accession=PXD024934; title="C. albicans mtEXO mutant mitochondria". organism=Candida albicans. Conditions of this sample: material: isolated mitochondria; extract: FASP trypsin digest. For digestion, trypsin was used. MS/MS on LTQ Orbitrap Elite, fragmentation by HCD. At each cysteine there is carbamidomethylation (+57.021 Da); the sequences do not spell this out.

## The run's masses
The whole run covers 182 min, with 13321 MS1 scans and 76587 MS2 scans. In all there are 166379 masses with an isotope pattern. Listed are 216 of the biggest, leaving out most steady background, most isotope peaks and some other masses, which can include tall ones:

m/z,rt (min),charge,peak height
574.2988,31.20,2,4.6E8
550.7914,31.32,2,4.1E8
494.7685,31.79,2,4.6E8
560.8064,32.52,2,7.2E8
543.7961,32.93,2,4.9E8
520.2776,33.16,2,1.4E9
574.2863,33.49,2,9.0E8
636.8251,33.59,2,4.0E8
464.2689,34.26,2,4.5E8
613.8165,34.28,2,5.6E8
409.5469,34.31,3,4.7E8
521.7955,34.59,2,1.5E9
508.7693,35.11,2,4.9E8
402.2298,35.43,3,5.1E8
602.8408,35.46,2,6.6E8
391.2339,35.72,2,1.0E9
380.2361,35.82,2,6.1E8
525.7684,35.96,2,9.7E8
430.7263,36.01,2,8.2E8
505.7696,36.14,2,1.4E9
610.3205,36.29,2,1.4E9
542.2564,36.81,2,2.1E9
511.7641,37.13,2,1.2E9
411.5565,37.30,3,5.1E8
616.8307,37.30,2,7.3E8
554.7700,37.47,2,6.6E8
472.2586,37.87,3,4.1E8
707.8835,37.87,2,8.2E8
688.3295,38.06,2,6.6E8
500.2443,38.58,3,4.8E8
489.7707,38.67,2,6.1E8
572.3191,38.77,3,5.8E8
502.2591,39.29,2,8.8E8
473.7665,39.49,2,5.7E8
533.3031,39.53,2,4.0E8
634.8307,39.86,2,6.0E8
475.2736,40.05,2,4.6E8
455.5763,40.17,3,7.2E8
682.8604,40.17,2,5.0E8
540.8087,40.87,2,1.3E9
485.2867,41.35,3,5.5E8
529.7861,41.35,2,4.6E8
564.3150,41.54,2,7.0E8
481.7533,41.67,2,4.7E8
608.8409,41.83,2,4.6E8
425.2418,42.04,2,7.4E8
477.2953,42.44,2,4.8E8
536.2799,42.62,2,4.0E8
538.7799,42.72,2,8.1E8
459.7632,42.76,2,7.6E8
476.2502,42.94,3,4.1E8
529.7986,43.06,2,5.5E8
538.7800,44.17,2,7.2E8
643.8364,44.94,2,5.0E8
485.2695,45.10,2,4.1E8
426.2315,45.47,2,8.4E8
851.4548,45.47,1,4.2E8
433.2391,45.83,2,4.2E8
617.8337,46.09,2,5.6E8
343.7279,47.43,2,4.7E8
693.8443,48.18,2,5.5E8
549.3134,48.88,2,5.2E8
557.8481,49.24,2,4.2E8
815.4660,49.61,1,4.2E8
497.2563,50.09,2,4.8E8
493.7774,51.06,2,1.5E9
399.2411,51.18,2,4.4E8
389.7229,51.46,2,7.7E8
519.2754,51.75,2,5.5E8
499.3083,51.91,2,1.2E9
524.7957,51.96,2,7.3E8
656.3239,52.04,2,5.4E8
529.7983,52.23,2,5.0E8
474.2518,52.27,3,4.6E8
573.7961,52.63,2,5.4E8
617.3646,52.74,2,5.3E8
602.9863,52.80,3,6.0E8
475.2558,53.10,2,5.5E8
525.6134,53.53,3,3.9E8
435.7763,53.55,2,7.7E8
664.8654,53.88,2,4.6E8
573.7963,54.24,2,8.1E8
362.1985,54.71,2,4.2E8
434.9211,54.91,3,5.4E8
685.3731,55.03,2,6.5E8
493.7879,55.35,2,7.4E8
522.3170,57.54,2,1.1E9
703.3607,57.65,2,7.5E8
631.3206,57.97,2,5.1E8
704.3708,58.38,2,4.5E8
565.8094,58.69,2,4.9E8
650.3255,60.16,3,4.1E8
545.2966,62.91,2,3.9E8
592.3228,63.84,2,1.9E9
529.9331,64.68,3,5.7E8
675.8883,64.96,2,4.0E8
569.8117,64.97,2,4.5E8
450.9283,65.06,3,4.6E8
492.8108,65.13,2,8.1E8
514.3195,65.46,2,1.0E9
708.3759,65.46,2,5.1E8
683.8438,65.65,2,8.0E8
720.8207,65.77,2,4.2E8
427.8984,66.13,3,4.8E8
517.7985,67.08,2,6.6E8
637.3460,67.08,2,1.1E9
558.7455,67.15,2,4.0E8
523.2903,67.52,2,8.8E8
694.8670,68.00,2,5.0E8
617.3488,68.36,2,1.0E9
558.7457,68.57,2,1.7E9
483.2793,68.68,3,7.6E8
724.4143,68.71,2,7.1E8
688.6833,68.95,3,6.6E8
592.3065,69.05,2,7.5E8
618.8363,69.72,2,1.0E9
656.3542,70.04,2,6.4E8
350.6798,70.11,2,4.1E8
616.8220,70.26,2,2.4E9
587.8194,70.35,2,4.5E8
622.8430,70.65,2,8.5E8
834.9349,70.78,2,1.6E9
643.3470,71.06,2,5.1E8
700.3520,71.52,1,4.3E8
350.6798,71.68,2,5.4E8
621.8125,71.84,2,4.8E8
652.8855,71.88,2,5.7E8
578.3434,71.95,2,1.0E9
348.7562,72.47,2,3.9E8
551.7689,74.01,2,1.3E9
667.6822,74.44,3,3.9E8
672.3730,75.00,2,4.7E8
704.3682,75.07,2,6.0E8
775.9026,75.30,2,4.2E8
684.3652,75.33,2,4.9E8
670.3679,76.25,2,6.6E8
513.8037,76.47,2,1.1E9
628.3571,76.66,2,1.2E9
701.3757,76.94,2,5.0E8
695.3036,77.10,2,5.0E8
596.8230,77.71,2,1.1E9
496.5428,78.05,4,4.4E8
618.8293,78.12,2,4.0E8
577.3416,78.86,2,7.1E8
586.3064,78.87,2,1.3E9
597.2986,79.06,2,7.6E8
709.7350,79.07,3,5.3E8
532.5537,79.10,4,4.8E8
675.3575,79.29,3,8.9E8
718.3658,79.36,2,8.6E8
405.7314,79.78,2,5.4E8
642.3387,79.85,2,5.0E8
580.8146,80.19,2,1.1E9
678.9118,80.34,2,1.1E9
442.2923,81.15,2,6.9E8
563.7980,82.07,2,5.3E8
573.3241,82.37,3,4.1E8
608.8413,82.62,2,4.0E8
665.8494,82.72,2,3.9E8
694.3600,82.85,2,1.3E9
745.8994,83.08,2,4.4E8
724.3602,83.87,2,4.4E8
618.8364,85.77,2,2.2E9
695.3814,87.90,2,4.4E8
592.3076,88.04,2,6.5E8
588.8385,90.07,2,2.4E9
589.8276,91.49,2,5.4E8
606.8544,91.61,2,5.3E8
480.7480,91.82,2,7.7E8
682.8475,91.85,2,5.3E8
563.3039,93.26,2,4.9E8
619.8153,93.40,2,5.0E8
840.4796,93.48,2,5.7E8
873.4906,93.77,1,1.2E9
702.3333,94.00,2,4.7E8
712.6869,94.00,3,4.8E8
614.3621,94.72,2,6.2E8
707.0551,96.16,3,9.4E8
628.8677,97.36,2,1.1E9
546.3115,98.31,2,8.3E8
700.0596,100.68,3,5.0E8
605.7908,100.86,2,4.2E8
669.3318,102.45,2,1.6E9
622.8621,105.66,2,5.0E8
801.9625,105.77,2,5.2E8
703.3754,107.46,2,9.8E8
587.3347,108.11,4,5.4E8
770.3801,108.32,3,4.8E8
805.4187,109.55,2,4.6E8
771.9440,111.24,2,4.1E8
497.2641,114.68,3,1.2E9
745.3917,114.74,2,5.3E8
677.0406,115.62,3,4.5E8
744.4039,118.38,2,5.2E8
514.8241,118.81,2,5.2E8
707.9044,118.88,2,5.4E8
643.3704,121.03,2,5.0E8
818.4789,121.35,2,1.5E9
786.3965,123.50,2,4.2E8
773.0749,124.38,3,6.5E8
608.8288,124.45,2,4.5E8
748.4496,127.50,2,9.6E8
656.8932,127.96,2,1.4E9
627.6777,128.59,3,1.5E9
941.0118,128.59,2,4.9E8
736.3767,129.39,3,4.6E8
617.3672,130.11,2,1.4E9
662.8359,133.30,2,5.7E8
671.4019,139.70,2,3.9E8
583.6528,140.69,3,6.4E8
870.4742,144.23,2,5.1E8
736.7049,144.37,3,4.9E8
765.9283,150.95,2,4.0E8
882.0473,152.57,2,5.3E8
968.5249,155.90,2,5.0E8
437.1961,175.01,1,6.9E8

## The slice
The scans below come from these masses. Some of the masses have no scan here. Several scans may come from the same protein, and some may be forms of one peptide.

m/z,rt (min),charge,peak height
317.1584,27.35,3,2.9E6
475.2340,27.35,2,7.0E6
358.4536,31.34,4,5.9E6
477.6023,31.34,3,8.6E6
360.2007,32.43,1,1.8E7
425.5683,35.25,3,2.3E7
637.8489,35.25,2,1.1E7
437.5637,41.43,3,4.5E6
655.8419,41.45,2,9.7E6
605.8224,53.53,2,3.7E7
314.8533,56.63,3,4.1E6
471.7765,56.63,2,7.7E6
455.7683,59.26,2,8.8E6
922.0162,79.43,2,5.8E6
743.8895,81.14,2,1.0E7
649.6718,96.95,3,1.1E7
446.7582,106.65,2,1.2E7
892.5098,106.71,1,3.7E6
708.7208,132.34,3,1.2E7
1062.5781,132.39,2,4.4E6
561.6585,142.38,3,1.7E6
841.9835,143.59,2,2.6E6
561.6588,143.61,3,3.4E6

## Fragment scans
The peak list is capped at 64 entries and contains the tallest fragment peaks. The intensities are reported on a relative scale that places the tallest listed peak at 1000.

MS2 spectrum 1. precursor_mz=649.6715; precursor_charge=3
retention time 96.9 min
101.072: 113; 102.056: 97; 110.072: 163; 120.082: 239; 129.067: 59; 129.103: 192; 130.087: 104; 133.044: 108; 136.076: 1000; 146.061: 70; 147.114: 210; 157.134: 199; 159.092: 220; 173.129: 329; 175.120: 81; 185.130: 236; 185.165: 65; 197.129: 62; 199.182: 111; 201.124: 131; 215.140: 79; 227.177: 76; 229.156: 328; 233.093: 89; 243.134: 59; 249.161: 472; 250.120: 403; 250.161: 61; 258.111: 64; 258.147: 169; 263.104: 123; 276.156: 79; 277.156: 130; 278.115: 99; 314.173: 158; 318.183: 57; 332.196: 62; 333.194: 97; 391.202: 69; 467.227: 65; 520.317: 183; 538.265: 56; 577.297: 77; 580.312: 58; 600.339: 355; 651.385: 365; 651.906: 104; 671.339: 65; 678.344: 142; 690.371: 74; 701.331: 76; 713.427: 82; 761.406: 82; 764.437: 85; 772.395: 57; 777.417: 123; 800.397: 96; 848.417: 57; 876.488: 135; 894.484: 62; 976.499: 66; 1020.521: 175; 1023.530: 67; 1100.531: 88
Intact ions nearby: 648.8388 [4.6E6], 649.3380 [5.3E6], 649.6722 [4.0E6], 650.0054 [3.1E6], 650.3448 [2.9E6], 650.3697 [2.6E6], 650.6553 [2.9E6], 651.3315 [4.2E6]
Candidates:
1. NYLLTHDISQASDLVEK picked at isotope +1, probability 0.95
Protein: Proteasome regulatory particle lid subunit (RPN3, A0A1D8PD15)
Fragment assignments: [(136.076, "imm(Y)"), (250.120, "a2"), (147.114, "y1"), (129.103, "y1-H2O"), (258.147, "y2-H2O"), (110.072, "imm(H)"), (101.072, "imm(Q)"), (130.087, "y1-NH3"), (278.115, "b2"), (102.056, "imm(E)"), (761.406, "y7"), (276.156, "y2"), (690.371, "y6"), (391.202, "b3"), (976.499, "y9"), (671.339, "y12^2"), (467.227, "LTHD internal")]

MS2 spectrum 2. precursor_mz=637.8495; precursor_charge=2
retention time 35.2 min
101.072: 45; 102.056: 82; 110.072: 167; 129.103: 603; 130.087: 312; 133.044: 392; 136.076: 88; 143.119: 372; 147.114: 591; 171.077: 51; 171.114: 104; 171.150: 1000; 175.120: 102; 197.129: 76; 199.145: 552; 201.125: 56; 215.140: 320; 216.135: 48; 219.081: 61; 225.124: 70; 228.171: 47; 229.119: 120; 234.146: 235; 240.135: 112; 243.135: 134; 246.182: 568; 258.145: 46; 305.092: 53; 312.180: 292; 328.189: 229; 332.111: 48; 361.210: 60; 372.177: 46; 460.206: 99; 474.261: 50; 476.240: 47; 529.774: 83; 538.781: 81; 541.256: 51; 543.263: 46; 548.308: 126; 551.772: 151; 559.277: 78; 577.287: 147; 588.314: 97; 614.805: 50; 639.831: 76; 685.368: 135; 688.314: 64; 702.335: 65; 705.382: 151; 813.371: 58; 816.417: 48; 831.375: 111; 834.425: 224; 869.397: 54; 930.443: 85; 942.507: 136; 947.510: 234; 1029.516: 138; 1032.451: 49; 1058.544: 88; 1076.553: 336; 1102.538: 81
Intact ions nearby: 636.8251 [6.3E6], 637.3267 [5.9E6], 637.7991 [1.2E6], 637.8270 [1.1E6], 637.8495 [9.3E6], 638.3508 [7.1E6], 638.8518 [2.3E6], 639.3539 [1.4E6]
Candidates:
1. VVELEKTDDVK, probability 0.99
Protein: Large ribosomal subunit protein eL20 (RPL20B, A0A1D8PLC9)
Fragment assignments: [(171.150, "a2"), (129.103, "y1-H2O"), (147.114, "y1"), (246.182, "y2"), (199.145, "b2"), (1076.553, "y9"), (215.140, "EL-CO internal"), (130.087, "y1-NH3"), (947.510, "y8"), (328.189, "b3"), (834.425, "y7"), (705.382, "y6"), (577.287, "y5"), (1029.516, "b9"), (243.135, "EL internal"), (229.119, "VE internal"), (240.135, "EK-H2O internal"), (460.206, "KTDD internal"), (588.314, "y10^2"), (1058.544, "y9-H2O"), (529.774, "y9-H2O^2"), (102.056, "imm(E)"), (538.781, "y9^2"), (559.277, "y5-H2O"), (225.124, "EL-H2O internal"), (361.210, "y3"), (201.125, "VE-CO internal"), (474.261, "y8^2"), (332.111, "TDD internal"), (816.417, "y7-H2O"), (476.240, "y4"), (228.171, "y2-H2O"), (372.177, "ELE internal"), (258.145, "EK internal")]
Apparently also in the isolation window: GLCGSIHSQVSK (2+), giving b2 171.114, y2 234.146, y5 548.308, y6 685.368, y9 942.507, y10 1102.538

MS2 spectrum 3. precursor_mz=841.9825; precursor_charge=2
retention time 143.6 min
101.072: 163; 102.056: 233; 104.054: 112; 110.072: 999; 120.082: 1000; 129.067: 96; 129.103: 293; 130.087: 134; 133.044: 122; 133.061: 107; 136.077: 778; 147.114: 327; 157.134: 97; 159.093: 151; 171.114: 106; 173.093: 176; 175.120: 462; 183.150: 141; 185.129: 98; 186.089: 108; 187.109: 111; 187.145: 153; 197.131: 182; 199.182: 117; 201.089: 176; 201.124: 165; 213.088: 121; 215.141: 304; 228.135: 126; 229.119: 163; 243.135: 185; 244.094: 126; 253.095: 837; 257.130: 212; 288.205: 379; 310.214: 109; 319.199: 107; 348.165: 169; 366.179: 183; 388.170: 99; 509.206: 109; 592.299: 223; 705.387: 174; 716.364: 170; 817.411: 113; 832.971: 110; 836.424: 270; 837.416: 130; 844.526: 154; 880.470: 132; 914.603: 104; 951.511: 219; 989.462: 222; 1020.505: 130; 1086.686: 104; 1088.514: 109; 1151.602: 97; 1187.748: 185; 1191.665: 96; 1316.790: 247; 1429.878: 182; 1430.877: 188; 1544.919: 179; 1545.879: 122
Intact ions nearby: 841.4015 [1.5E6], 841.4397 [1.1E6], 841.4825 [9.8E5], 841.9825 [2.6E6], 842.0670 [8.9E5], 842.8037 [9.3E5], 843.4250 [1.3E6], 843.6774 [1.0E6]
Candidates:
1. HDIETTASVITLLLR picked at isotope +1, probability 0.99
Protein: Proteasome regulatory particle lid subunit (RPN3, A0A1D8PD15)
Fragment assignments: [(110.072, "imm(H)"), (253.095, "b2"), (175.120, "y1"), (288.205, "y2"), (1316.790, "y12"), (102.056, "imm(E)"), (1430.877, "y13+i"), (1187.748, "y11"), (366.179, "b3"), (1429.878, "y13"), (1544.919, "y14"), (348.165, "b3-H2O"), (832.971, "precursor-NH3^2"), (1086.686, "y10"), (914.603, "y8")]

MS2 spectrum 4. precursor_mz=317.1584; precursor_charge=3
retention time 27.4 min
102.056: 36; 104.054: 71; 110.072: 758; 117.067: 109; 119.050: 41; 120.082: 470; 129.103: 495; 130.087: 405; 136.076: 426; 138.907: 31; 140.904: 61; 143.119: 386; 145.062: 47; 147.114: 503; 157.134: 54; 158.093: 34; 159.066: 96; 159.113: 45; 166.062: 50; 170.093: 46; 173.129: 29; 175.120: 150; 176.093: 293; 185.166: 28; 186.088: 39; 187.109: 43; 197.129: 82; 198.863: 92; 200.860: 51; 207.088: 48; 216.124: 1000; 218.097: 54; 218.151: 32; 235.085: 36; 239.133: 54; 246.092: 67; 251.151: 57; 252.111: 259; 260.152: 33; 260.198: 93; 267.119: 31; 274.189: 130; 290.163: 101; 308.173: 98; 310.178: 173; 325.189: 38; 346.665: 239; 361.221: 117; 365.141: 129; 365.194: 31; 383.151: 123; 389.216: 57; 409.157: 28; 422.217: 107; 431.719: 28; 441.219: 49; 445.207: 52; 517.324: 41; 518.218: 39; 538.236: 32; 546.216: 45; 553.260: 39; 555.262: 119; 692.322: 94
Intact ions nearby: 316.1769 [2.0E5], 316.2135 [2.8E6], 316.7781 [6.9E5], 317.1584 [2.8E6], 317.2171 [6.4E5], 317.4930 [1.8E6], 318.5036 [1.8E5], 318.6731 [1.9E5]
Candidates:
1. SGIHNMYK, probability 0.99
Protein: Large ribosomal subunit protein eL20 (RPL20B, A0A1D8PLC9)
Fragment assignments: [(110.072, "imm(H)"), (147.114, "y1"), (129.103, "y1-H2O"), (136.076, "imm(Y)"), (130.087, "y1-NH3"), (346.665, "y5^2"), (310.178, "y2"), (383.151, "HNM internal"), (555.262, "y4"), (117.067, "a2"), (422.217, "GIHN internal"), (308.173, "GIH internal"), (692.322, "y5"), (104.054, "imm(M)"), (441.219, "y3"), (145.062, "b2"), (546.216, "HNMY internal"), (538.236, "y4-NH3"), (365.194, "IHN internal"), (409.157, "NMY internal"), (431.719, "y7^2")]

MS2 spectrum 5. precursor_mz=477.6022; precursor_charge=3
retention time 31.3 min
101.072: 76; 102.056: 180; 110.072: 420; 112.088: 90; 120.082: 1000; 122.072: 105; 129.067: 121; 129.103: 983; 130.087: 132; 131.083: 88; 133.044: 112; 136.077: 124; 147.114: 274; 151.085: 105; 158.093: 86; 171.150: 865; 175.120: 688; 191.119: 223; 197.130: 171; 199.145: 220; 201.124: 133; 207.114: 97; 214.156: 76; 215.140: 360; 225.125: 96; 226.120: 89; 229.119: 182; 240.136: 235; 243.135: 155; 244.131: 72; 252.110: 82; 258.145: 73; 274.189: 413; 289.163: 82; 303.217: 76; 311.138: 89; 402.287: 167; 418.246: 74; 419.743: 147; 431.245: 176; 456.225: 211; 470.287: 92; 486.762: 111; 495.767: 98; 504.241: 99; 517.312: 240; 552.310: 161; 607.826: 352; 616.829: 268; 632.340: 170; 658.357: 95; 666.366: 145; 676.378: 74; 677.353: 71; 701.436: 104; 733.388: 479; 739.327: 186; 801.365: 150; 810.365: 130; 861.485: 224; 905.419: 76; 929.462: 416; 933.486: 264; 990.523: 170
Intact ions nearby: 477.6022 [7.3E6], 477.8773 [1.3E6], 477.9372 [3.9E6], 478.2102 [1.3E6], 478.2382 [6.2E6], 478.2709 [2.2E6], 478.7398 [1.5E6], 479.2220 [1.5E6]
Relative to scan 2, this peptide measures about 156.10 Da heavier. Shared peaks include scan 2's b2. Shifted by that mass: scan 2's y1 to 303.217 (y2 here), y2 to 402.287 (y3 here), y3 to 517.312 (y4 here), y4 to 632.340 (y5 here), y5 to 733.388 (y6 here).
Candidates:
1. VVELEKTDDVKR, probability 0.99
Protein: Large ribosomal subunit protein eL20 (RPL20B, A0A1D8PLC9)
Fragment assignments: [(171.150, "a2"), (175.120, "y1"), (733.388, "y6"), (607.826, "y10-H2O^2"), (616.829, "y10^2"), (517.312, "y4"), (861.485, "y7"), (199.145, "b2"), (102.056, "imm(E)"), (431.245, "y7^2"), (632.340, "y5"), (990.523, "y8"), (402.287, "y3"), (552.310, "y9^2"), (666.366, "y11^2"), (486.762, "y8-H2O^2"), (495.767, "y8^2"), (112.088, "imm(R-NH3)"), (158.093, "y1-NH3"), (303.217, "y2")]

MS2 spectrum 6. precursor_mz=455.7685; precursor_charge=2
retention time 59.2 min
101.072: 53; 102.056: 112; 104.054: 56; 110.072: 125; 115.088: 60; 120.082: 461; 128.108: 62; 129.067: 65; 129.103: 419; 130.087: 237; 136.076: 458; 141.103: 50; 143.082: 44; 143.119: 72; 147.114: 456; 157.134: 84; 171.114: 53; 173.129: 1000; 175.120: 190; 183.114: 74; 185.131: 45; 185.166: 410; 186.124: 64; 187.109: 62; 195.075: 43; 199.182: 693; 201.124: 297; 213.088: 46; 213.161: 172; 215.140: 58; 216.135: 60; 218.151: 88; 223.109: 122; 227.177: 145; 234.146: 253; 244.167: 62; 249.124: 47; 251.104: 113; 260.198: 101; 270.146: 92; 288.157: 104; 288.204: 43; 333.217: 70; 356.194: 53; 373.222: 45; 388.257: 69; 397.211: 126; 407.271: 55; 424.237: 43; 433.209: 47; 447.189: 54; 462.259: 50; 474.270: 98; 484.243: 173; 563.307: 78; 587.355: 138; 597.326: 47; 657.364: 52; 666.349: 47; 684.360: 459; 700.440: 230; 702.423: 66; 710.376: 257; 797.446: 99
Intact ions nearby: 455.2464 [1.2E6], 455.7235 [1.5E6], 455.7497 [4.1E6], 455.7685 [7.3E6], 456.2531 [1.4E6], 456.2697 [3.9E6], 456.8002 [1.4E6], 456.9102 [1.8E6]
Candidates:
1. IISLSYSK, probability 0.99
Protein: Proteasome regulatory particle lid subunit (RPN3, A0A1D8PD15)
Fragment assignments: [(199.182, "a2"), (684.360, "y6"), (136.076, "imm(Y)"), (147.114, "y1"), (129.103, "y1-H2O"), (234.146, "y2"), (130.087, "y1-NH3"), (484.243, "y4"), (227.177, "b2"), (397.211, "y3"), (288.157, "SLS internal"), (797.446, "y7"), (270.146, "SLS-H2O internal"), (216.135, "y2-H2O"), (666.349, "y6-H2O"), (597.326, "y5")]

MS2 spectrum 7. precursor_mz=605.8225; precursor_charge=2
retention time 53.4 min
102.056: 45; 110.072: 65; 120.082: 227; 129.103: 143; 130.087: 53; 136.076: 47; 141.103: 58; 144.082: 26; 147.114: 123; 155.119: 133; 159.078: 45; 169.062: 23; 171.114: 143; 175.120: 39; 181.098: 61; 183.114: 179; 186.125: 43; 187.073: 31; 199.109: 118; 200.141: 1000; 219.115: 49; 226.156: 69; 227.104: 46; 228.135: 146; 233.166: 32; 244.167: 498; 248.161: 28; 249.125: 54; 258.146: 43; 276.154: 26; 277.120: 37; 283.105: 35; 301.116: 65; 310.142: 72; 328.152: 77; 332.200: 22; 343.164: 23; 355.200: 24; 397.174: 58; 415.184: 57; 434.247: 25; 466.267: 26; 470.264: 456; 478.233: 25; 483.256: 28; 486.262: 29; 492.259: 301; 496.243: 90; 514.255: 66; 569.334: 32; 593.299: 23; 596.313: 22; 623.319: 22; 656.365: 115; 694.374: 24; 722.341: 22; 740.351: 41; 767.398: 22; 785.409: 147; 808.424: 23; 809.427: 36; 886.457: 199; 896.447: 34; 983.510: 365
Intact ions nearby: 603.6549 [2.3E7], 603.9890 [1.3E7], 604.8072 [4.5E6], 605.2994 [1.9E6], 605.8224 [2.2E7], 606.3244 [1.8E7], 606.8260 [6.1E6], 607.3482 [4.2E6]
Candidates:
1. NLPTESVPEPK, probability 0.99
Protein: Large ribosomal subunit protein eL20 (RPL20B, A0A1D8PLC9)
Fragment assignments: [(200.141, "a2"), (244.167, "y2"), (470.264, "y4"), (983.510, "y9"), (492.259, "y9^2"), (886.457, "y8"), (785.409, "y7"), (228.135, "b2"), (171.114, "PT-CO internal"), (129.103, "y1-H2O"), (147.114, "y1"), (199.109, "PT internal"), (656.365, "y6"), (328.152, "PTE internal"), (310.142, "PTE-H2O internal"), (226.156, "y2-H2O"), (514.255, "PTESV internal"), (181.098, "PT-H2O internal"), (415.184, "PTES internal"), (130.087, "y1-NH3"), (227.104, "PE internal"), (102.056, "imm(E)"), (569.334, "y5"), (483.256, "y9-H2O^2"), (355.200, "y3-H2O"), (767.398, "y7-H2O")]

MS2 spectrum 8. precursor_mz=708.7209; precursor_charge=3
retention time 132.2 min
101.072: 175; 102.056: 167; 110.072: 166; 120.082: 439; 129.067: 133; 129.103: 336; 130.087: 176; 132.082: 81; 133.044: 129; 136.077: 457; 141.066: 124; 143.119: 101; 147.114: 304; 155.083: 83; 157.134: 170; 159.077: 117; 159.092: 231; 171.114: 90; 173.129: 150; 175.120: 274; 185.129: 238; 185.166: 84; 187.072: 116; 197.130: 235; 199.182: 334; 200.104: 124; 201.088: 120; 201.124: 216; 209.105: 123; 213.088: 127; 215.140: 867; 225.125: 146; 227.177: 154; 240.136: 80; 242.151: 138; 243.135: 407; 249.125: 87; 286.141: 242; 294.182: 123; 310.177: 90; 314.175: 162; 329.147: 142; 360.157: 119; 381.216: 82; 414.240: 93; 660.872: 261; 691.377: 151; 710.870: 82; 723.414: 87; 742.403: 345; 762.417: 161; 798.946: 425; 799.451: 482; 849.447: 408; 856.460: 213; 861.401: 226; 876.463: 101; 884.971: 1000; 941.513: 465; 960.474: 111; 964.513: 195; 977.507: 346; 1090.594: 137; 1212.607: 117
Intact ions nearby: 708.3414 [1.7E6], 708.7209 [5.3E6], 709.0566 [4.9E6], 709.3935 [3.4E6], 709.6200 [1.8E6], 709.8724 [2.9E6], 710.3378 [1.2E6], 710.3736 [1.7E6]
Candidates:
1. ELIGDLYSIRPELSYSLR, probability 0.90
Protein: Proteasome regulatory particle lid subunit (RPN3, A0A1D8PD15)
Fragment assignments: [(884.971, "y15^2"), (215.140, "a2"), (799.451, "y13^2+i"), (941.513, "y16^2"), (136.077, "imm(Y)"), (798.946, "y13^2"), (849.447, "y7-H2O"), (243.135, "b2"), (742.403, "y12^2"), (199.182, "LI-CO internal"), (175.120, "y1"), (660.872, "y11^2"), (286.141, "IGD internal"), (201.124, "SI internal"), (856.460, "y14^2"), (964.513, "y8"), (102.056, "a1"), (227.177, "LI internal"), (173.129, "SI-CO internal"), (225.125, "b2-H2O"), (143.119, "IG-CO internal"), (876.463, "y15-NH3^2"), (171.114, "IG internal")]

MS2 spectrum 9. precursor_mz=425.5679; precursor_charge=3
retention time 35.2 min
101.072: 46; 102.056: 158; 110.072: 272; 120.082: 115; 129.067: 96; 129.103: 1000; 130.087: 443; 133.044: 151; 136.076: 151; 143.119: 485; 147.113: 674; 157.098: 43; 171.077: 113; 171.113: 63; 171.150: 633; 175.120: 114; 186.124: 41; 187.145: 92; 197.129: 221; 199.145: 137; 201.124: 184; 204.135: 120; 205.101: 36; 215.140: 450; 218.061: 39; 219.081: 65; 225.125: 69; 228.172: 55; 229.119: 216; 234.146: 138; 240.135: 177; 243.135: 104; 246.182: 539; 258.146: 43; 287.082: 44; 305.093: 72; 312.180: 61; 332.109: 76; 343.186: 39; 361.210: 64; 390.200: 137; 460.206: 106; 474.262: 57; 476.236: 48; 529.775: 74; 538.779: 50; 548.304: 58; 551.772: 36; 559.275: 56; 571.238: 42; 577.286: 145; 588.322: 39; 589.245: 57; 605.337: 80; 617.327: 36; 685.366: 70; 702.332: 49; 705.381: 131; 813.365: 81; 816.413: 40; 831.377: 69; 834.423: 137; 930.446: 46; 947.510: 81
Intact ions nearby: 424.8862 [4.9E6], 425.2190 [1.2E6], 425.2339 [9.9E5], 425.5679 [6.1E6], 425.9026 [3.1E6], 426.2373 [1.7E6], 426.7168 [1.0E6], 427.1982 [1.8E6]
Same neutral mass as scan 2, in a different charge state and at about the same time. Recurring here: scan 2's y3, y4, y5, y6, y7, y8, y8^2 and y9^2.
Candidates:
1. VVELEKTDDVK, probability 0.99
Protein: Large ribosomal subunit protein eL20 (RPL20B, A0A1D8PLC9)
Fragment assignments: [(129.103, "y1-H2O"), (147.113, "y1"), (171.150, "a2"), (246.182, "y2"), (130.087, "y1-NH3"), (102.056, "imm(E)"), (577.286, "y5"), (199.145, "b2"), (834.423, "y7"), (705.381, "y6"), (460.206, "KTDD internal"), (947.510, "y8"), (332.109, "TDD internal"), (529.775, "y9-H2O^2"), (361.210, "y3"), (474.262, "y8^2"), (559.275, "y5-H2O"), (228.172, "y2-H2O"), (538.779, "y9^2"), (476.236, "y4"), (816.413, "y7-H2O")]

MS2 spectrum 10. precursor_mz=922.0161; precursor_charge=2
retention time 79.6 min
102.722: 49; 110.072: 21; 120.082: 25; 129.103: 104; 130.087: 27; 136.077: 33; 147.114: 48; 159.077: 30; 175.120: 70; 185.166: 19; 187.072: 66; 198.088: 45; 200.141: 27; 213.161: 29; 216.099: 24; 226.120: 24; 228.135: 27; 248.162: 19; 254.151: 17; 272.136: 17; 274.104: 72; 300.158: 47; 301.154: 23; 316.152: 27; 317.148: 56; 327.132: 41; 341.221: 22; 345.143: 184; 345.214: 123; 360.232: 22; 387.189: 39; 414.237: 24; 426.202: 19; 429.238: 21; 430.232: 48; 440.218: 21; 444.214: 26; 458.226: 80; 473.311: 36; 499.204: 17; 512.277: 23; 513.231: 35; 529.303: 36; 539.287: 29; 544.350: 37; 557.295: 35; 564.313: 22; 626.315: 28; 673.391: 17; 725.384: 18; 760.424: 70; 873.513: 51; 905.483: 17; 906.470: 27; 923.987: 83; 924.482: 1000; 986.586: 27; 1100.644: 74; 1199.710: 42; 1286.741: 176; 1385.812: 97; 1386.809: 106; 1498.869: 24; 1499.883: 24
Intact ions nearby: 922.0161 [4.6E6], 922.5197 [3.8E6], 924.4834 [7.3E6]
Candidates:
1. ASGEIVSVNIISEAKPTK, probability 0.99
Protein: Large ribosomal subunit protein eL20 (RPL20B, A0A1D8PLC9)
Fragment assignments: [(345.143, "b4"), (1286.741, "y12"), (345.214, "y3"), (1386.809, "y13+i"), (129.103, "y1-H2O"), (1385.812, "y13"), (458.226, "b5"), (1100.644, "y10"), (274.104, "SGE internal"), (760.424, "y7"), (317.148, "a4"), (873.513, "y8"), (147.114, "y1"), (430.232, "a5"), (300.158, "GEI internal"), (198.088, "b3-H2O"), (1199.710, "y11"), (327.132, "b4-H2O"), (387.189, "SGEI internal"), (544.350, "y5"), (473.311, "y4"), (529.303, "a6"), (557.295, "b6"), (159.077, "b2"), (539.287, "b6-H2O"), (626.315, "b7-H2O"), (130.087, "y1-NH3"), (986.586, "y9"), (414.237, "SVNI internal"), (216.099, "b3"), (301.154, "SVN internal"), (341.221, "NII internal"), (440.218, "b5-H2O"), (429.238, "EIVS internal"), (248.162, "y2"), (725.384, "b8-H2O"), (673.391, "y6")]

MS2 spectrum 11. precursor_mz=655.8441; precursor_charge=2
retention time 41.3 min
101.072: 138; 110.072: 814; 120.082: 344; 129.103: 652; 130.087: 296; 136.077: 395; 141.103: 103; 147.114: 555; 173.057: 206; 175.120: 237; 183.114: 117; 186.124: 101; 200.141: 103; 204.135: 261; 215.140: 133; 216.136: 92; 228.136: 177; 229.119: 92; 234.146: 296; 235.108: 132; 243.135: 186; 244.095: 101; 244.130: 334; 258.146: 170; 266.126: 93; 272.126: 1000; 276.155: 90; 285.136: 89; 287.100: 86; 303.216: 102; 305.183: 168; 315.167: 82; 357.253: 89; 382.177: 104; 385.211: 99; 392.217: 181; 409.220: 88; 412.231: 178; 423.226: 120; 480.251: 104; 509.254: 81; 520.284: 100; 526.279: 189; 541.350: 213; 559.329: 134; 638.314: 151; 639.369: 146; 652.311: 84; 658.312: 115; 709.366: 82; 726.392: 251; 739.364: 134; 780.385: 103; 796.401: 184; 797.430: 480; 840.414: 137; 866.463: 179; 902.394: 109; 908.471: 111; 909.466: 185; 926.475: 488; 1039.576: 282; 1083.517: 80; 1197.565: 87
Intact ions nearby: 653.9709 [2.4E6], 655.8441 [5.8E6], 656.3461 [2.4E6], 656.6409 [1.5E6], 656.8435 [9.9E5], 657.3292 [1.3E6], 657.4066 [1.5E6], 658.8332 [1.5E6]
Candidates:
1. DGVIEASINHQK, probability 0.99
Protein: Proteasome regulatory particle lid subunit (RPN3, A0A1D8PD15)
Fragment assignments: [(272.126, "b3"), (110.072, "imm(H)"), (129.103, "y1-H2O"), (147.114, "y1"), (926.475, "y8"), (797.430, "y7"), (244.130, "a3"), (130.087, "y1-NH3"), (726.392, "y6"), (173.057, "b2"), (526.279, "y4"), (243.135, "IE internal"), (412.231, "y3"), (228.136, "IN internal"), (258.146, "y2-NH3"), (101.072, "imm(Q)"), (215.140, "IE-CO internal"), (908.471, "y8-H2O"), (200.141, "IN-CO internal"), (520.284, "y9^2"), (385.211, "b4"), (266.126, "HQ internal"), (709.366, "y6-NH3"), (315.167, "SIN internal"), (509.254, "y4-NH3")]

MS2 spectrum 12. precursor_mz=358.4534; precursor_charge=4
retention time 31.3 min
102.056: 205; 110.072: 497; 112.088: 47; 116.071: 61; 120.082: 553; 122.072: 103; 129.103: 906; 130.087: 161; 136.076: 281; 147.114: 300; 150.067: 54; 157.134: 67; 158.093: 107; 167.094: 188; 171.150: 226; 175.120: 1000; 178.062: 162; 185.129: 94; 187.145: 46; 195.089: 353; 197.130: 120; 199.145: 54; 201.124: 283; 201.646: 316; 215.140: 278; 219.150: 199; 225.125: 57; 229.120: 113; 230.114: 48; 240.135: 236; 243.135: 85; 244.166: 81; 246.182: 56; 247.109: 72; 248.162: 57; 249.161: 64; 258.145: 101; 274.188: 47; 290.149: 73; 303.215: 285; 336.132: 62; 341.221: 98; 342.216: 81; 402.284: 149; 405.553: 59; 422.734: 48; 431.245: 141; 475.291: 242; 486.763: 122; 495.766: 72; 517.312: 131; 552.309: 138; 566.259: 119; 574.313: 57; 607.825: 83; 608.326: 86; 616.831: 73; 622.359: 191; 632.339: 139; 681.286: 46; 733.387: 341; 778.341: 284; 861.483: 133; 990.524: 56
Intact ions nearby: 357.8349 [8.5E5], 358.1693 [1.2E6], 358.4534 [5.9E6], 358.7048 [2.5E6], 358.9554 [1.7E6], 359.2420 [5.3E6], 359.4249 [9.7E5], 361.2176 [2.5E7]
The same neutral mass as scan 5, at another charge and at about the same time. Shared peaks include that scan's y5, y6, y7, y7^2, y8, y8^2, y9^2 and y10^2.
Candidates:
1. VVELEKTDDVKR, probability 0.99
Protein: Large ribosomal subunit protein eL20 (RPL20B, A0A1D8PLC9)
Fragment assignments: [(175.120, "y1"), (733.387, "y6"), (201.646, "y3^2"), (303.215, "y2"), (171.150, "a2"), (102.056, "imm(E)"), (402.284, "y3"), (431.245, "y7^2"), (632.339, "y5"), (552.309, "y9^2"), (861.483, "y7"), (517.312, "y4"), (486.763, "y8-H2O^2"), (158.093, "y1-NH3"), (608.326, "y10-H2O^2+i"), (607.825, "y10-H2O^2"), (616.831, "y10^2"), (495.766, "y8^2"), (990.524, "y8"), (199.145, "b2"), (422.734, "y7-NH3^2"), (112.088, "imm(R-NH3)")]

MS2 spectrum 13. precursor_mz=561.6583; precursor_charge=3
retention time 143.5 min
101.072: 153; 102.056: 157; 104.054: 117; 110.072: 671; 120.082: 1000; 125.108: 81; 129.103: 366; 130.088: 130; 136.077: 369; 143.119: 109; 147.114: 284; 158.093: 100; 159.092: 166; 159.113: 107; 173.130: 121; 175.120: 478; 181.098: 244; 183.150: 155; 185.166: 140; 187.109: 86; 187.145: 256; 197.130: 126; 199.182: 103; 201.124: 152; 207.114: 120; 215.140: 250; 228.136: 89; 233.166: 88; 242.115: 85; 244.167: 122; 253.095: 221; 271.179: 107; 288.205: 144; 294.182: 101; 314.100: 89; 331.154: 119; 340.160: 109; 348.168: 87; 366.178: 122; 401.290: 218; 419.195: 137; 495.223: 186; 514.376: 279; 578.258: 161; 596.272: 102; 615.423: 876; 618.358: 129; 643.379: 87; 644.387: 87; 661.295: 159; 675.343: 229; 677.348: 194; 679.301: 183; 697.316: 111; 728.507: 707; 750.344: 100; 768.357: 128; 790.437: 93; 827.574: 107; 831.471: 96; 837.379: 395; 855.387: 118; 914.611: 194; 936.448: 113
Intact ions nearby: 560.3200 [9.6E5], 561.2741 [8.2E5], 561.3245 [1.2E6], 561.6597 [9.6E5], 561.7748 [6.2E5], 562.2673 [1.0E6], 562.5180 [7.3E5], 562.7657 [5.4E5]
Candidates:
1. HDIETTASVITLLLR picked at isotope +1, probability 0.99
Protein: Proteasome regulatory particle lid subunit (RPN3, A0A1D8PD15)
Fragment assignments: [(615.423, "y5"), (728.507, "y6"), (110.072, "imm(H)"), (175.120, "y1"), (837.379, "b8-H2O"), (514.376, "y4"), (187.145, "IT-CO internal"), (215.140, "IT internal"), (253.095, "b2"), (401.290, "y3"), (914.611, "y8"), (495.223, "b4"), (578.258, "b5-H2O"), (102.056, "imm(E)"), (288.205, "y2"), (419.195, "b8-H2O^2"), (768.357, "b7"), (197.130, "IT-H2O internal"), (366.178, "b3"), (855.387, "b8"), (936.448, "b9-H2O"), (697.316, "b6"), (340.160, "b6-H2O^2"), (271.179, "y2-NH3"), (159.113, "SV-CO internal"), (827.574, "y7"), (596.272, "b5"), (750.344, "b7-H2O"), (158.093, "y1-NH3"), (348.168, "b3-H2O"), (187.109, "SV internal")]

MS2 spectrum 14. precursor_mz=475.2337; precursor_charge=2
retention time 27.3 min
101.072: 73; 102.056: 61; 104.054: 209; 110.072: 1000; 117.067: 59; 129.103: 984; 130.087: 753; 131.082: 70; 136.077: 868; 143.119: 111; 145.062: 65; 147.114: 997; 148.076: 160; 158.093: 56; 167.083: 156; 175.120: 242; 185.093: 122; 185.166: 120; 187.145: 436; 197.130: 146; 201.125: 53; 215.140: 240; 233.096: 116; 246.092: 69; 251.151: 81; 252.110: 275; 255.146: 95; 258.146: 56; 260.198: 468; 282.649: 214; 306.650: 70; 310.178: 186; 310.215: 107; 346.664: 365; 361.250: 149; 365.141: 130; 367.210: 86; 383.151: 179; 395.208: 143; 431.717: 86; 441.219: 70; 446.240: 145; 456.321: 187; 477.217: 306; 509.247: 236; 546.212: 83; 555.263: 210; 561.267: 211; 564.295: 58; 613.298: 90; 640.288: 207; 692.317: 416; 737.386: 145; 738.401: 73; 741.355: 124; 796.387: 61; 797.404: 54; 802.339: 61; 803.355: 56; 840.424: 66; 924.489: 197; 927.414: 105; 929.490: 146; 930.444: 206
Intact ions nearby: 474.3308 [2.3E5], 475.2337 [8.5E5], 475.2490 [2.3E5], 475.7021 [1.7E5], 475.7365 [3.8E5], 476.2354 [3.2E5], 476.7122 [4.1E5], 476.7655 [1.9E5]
Same neutral mass as scan 4, at another charge and at about the same time. Shared peaks include that scan's b2, y1, y2, y3, y4, y5, y5^2 and y7^2.
Candidates:
1. SGIHNMYK, probability 0.99
Protein: Large ribosomal subunit protein eL20 (RPL20B, A0A1D8PLC9)
Fragment assignments: [(110.072, "imm(H)"), (147.114, "y1"), (129.103, "y1-H2O"), (136.077, "imm(Y)"), (130.087, "y1-NH3"), (692.317, "y5"), (346.664, "y5^2"), (252.110, "HN internal"), (509.247, "b5"), (555.263, "y4"), (104.054, "imm(M)"), (640.288, "b6"), (310.178, "y2"), (383.151, "HNM internal"), (395.208, "b4"), (367.210, "a4"), (431.717, "y7^2"), (546.212, "HNMY internal"), (251.151, "IH internal"), (441.219, "y3"), (246.092, "NM internal"), (145.062, "b2"), (117.067, "a2"), (258.146, "b3"), (803.355, "b7")]

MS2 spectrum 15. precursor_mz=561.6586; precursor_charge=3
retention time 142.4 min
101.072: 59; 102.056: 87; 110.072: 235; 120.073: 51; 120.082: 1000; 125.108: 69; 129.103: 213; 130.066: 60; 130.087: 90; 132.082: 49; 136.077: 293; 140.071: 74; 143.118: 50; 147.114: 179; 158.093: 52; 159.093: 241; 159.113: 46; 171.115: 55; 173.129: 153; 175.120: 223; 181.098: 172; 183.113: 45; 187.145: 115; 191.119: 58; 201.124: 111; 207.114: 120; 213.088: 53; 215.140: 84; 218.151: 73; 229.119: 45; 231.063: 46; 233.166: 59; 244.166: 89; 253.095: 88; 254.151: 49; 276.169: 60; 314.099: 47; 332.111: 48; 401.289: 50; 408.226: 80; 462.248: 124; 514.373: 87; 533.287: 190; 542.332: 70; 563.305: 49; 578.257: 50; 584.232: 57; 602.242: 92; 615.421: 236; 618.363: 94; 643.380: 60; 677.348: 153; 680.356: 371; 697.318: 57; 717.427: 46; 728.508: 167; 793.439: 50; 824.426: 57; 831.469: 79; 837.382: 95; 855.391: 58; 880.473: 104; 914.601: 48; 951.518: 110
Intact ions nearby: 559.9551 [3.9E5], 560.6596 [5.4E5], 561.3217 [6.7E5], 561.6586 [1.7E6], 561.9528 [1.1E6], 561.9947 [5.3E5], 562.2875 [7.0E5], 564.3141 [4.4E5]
Candidates:
1. HDIETTASVITLLLR picked at isotope +1, probability 0.99
Protein: Proteasome regulatory particle lid subunit (RPN3, A0A1D8PD15)
Fragment assignments: [(615.421, "y5"), (110.072, "imm(H)"), (175.120, "y1"), (728.508, "y6"), (837.382, "b8-H2O"), (253.095, "b2"), (514.373, "y4"), (102.056, "imm(E)"), (855.391, "b8"), (697.318, "b6"), (158.093, "y1-NH3"), (401.289, "y3"), (578.257, "b5-H2O"), (914.601, "y8")]

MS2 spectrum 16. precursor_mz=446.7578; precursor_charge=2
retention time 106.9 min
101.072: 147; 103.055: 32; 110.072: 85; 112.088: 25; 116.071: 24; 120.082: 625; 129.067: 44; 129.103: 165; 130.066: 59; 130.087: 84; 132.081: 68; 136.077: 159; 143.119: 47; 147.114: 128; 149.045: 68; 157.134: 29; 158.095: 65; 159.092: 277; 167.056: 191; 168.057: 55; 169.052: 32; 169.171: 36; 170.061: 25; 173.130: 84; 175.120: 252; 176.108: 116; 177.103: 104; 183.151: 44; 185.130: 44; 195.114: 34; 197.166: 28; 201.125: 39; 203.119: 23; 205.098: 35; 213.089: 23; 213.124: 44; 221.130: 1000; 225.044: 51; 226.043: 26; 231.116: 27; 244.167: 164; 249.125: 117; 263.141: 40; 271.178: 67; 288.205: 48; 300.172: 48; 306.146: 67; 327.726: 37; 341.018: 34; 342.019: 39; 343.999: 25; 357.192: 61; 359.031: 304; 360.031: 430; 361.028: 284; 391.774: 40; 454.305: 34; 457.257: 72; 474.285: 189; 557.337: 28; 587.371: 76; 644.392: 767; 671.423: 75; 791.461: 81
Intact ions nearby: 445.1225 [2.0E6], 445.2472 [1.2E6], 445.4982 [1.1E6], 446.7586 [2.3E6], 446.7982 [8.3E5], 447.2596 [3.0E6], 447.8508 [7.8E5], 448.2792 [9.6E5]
Candidates:
1. TFGIWLR, probability 0.99
Protein: Large ribosomal subunit protein eL20 (RPL20B, A0A1D8PLC9)
Fragment assignments: [(221.130, "a2"), (644.392, "y5"), (120.082, "imm(F)"), (159.092, "imm(W)"), (175.120, "y1"), (474.285, "y3"), (249.125, "b2"), (177.103, "FG-CO internal"), (791.461, "y6"), (587.371, "y4"), (457.257, "y3-NH3"), (306.146, "b3"), (271.178, "y2-NH3"), (158.095, "y1-NH3"), (357.192, "GIW internal"), (288.205, "y2"), (300.172, "IW internal"), (205.098, "FG internal"), (231.116, "b2-H2O"), (112.088, "imm(R-NH3)")]

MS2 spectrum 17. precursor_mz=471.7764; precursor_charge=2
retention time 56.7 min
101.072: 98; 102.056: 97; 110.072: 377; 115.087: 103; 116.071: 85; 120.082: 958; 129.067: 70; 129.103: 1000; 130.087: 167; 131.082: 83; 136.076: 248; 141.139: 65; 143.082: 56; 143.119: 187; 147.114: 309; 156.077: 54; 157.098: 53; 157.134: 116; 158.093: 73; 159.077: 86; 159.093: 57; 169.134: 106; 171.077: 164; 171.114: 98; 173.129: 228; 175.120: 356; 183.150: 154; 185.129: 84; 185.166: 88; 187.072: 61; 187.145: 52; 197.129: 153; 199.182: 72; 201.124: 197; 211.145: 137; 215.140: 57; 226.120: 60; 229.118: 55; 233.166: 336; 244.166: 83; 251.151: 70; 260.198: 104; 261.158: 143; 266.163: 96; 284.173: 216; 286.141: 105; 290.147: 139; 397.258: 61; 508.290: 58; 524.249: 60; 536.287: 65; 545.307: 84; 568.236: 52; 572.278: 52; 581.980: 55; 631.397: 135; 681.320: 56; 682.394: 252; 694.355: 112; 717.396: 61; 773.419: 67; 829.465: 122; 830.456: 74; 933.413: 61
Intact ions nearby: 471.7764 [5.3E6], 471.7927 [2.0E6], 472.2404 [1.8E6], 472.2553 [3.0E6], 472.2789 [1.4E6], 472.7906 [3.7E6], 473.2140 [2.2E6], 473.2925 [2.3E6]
Candidates:
1. LFGEVLHK, probability 0.98
Protein: Proteasome regulatory particle lid subunit (RPN3, A0A1D8PD15)
Fragment assignments: [(129.103, "y1-H2O"), (120.082, "imm(F)"), (110.072, "imm(H)"), (233.166, "a2"), (147.114, "y1"), (682.394, "y6"), (284.173, "y2"), (130.087, "y1-NH3"), (261.158, "b2"), (829.465, "y7"), (286.141, "GEV internal"), (102.056, "imm(E)"), (266.163, "y2-H2O"), (397.258, "y3")]

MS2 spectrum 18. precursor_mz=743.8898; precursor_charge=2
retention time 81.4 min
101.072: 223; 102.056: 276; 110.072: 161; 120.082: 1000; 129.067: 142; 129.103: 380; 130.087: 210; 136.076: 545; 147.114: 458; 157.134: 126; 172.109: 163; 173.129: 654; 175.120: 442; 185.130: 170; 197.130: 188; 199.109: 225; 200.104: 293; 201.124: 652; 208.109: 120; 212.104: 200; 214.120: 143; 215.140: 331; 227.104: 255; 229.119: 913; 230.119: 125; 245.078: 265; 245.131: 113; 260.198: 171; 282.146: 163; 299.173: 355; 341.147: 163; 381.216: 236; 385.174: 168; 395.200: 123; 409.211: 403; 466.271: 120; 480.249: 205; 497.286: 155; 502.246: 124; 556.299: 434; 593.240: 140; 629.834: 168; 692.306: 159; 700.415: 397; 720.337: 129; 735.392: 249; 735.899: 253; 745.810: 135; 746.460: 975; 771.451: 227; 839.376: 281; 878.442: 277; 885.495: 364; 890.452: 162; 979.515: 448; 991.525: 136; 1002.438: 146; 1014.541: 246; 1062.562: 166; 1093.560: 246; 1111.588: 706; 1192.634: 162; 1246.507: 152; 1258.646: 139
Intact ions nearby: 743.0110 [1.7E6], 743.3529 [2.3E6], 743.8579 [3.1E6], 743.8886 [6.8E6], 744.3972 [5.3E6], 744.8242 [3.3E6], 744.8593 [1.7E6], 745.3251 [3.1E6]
Candidates:
1. VEFPENAGNALVAR, probability 0.99
Protein: Proteasome regulatory particle lid subunit (RPN3, A0A1D8PD15)
Fragment assignments: [(120.082, "imm(F)"), (229.119, "b2"), (1111.588, "y11"), (201.124, "a2"), (175.120, "y1"), (556.299, "y11^2"), (700.415, "y7"), (885.495, "y9"), (299.173, "NAL internal"), (102.056, "imm(E)"), (1014.541, "y10"), (771.451, "y8"), (629.834, "y12^2"), (341.147, "PEN internal")]
Apparently also in the isolation window: QPTVAIGAQNVFDK (2+), giving y1 147.114, y3 409.211, y8 878.442, y9 991.525, y10 1062.562

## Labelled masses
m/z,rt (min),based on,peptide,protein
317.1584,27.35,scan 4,SGIHNMYK,RPL20B
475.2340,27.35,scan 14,SGIHNMYK,RPL20B
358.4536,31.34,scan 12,VVELEKTDDVKR,RPL20B
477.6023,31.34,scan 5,VVELEKTDDVKR,RPL20B
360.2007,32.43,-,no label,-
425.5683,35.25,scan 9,VVELEKTDDVK,RPL20B
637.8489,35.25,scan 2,VVELEKTDDVK,RPL20B
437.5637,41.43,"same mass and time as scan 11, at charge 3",DGVIEASINHQK,RPN3
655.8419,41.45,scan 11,DGVIEASINHQK,RPN3
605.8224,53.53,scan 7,NLPTESVPEPK,RPL20B
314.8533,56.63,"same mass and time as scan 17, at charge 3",LFGEVLHK,RPN3
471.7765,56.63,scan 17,LFGEVLHK,RPN3
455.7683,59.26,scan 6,IISLSYSK,RPN3
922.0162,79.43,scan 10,ASGEIVSVNIISEAKPTK,RPL20B
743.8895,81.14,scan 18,VEFPENAGNALVAR,RPN3
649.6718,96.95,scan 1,NYLLTHDISQASDLVEK picked at isotope +1,RPN3
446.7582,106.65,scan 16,TFGIWLR,RPL20B
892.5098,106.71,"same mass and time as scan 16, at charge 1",TFGIWLR,RPL20B
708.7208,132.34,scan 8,ELIGDLYSIRPELSYSLR,RPN3
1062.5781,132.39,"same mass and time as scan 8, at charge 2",ELIGDLYSIRPELSYSLR,RPN3
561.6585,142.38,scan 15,HDIETTASVITLLLR picked at isotope +1,RPN3
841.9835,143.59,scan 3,HDIETTASVITLLLR picked at isotope +1,RPN3
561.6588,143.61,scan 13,HDIETTASVITLLLR picked at isotope +1,RPN3

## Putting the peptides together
- Scans 1, 3, 6, 8, 11, 13, 15, 17 and 18: 7 peptides of Proteasome regulatory particle lid subunit (RPN3, A0A1D8PD15). These scans cover residues 170-187, 193-238, 324-331, 359-366 and 394-405 of its 481 residues.
- Scans 2, 4, 5, 7, 9, 10, 12, 14 and 16: 6 peptides of Large ribosomal subunit protein eL20 (RPL20B, A0A1D8PLC9). These scans cover residues 13-23, 54-71, 74-80, 85-92 and 126-137 of its 172 residues.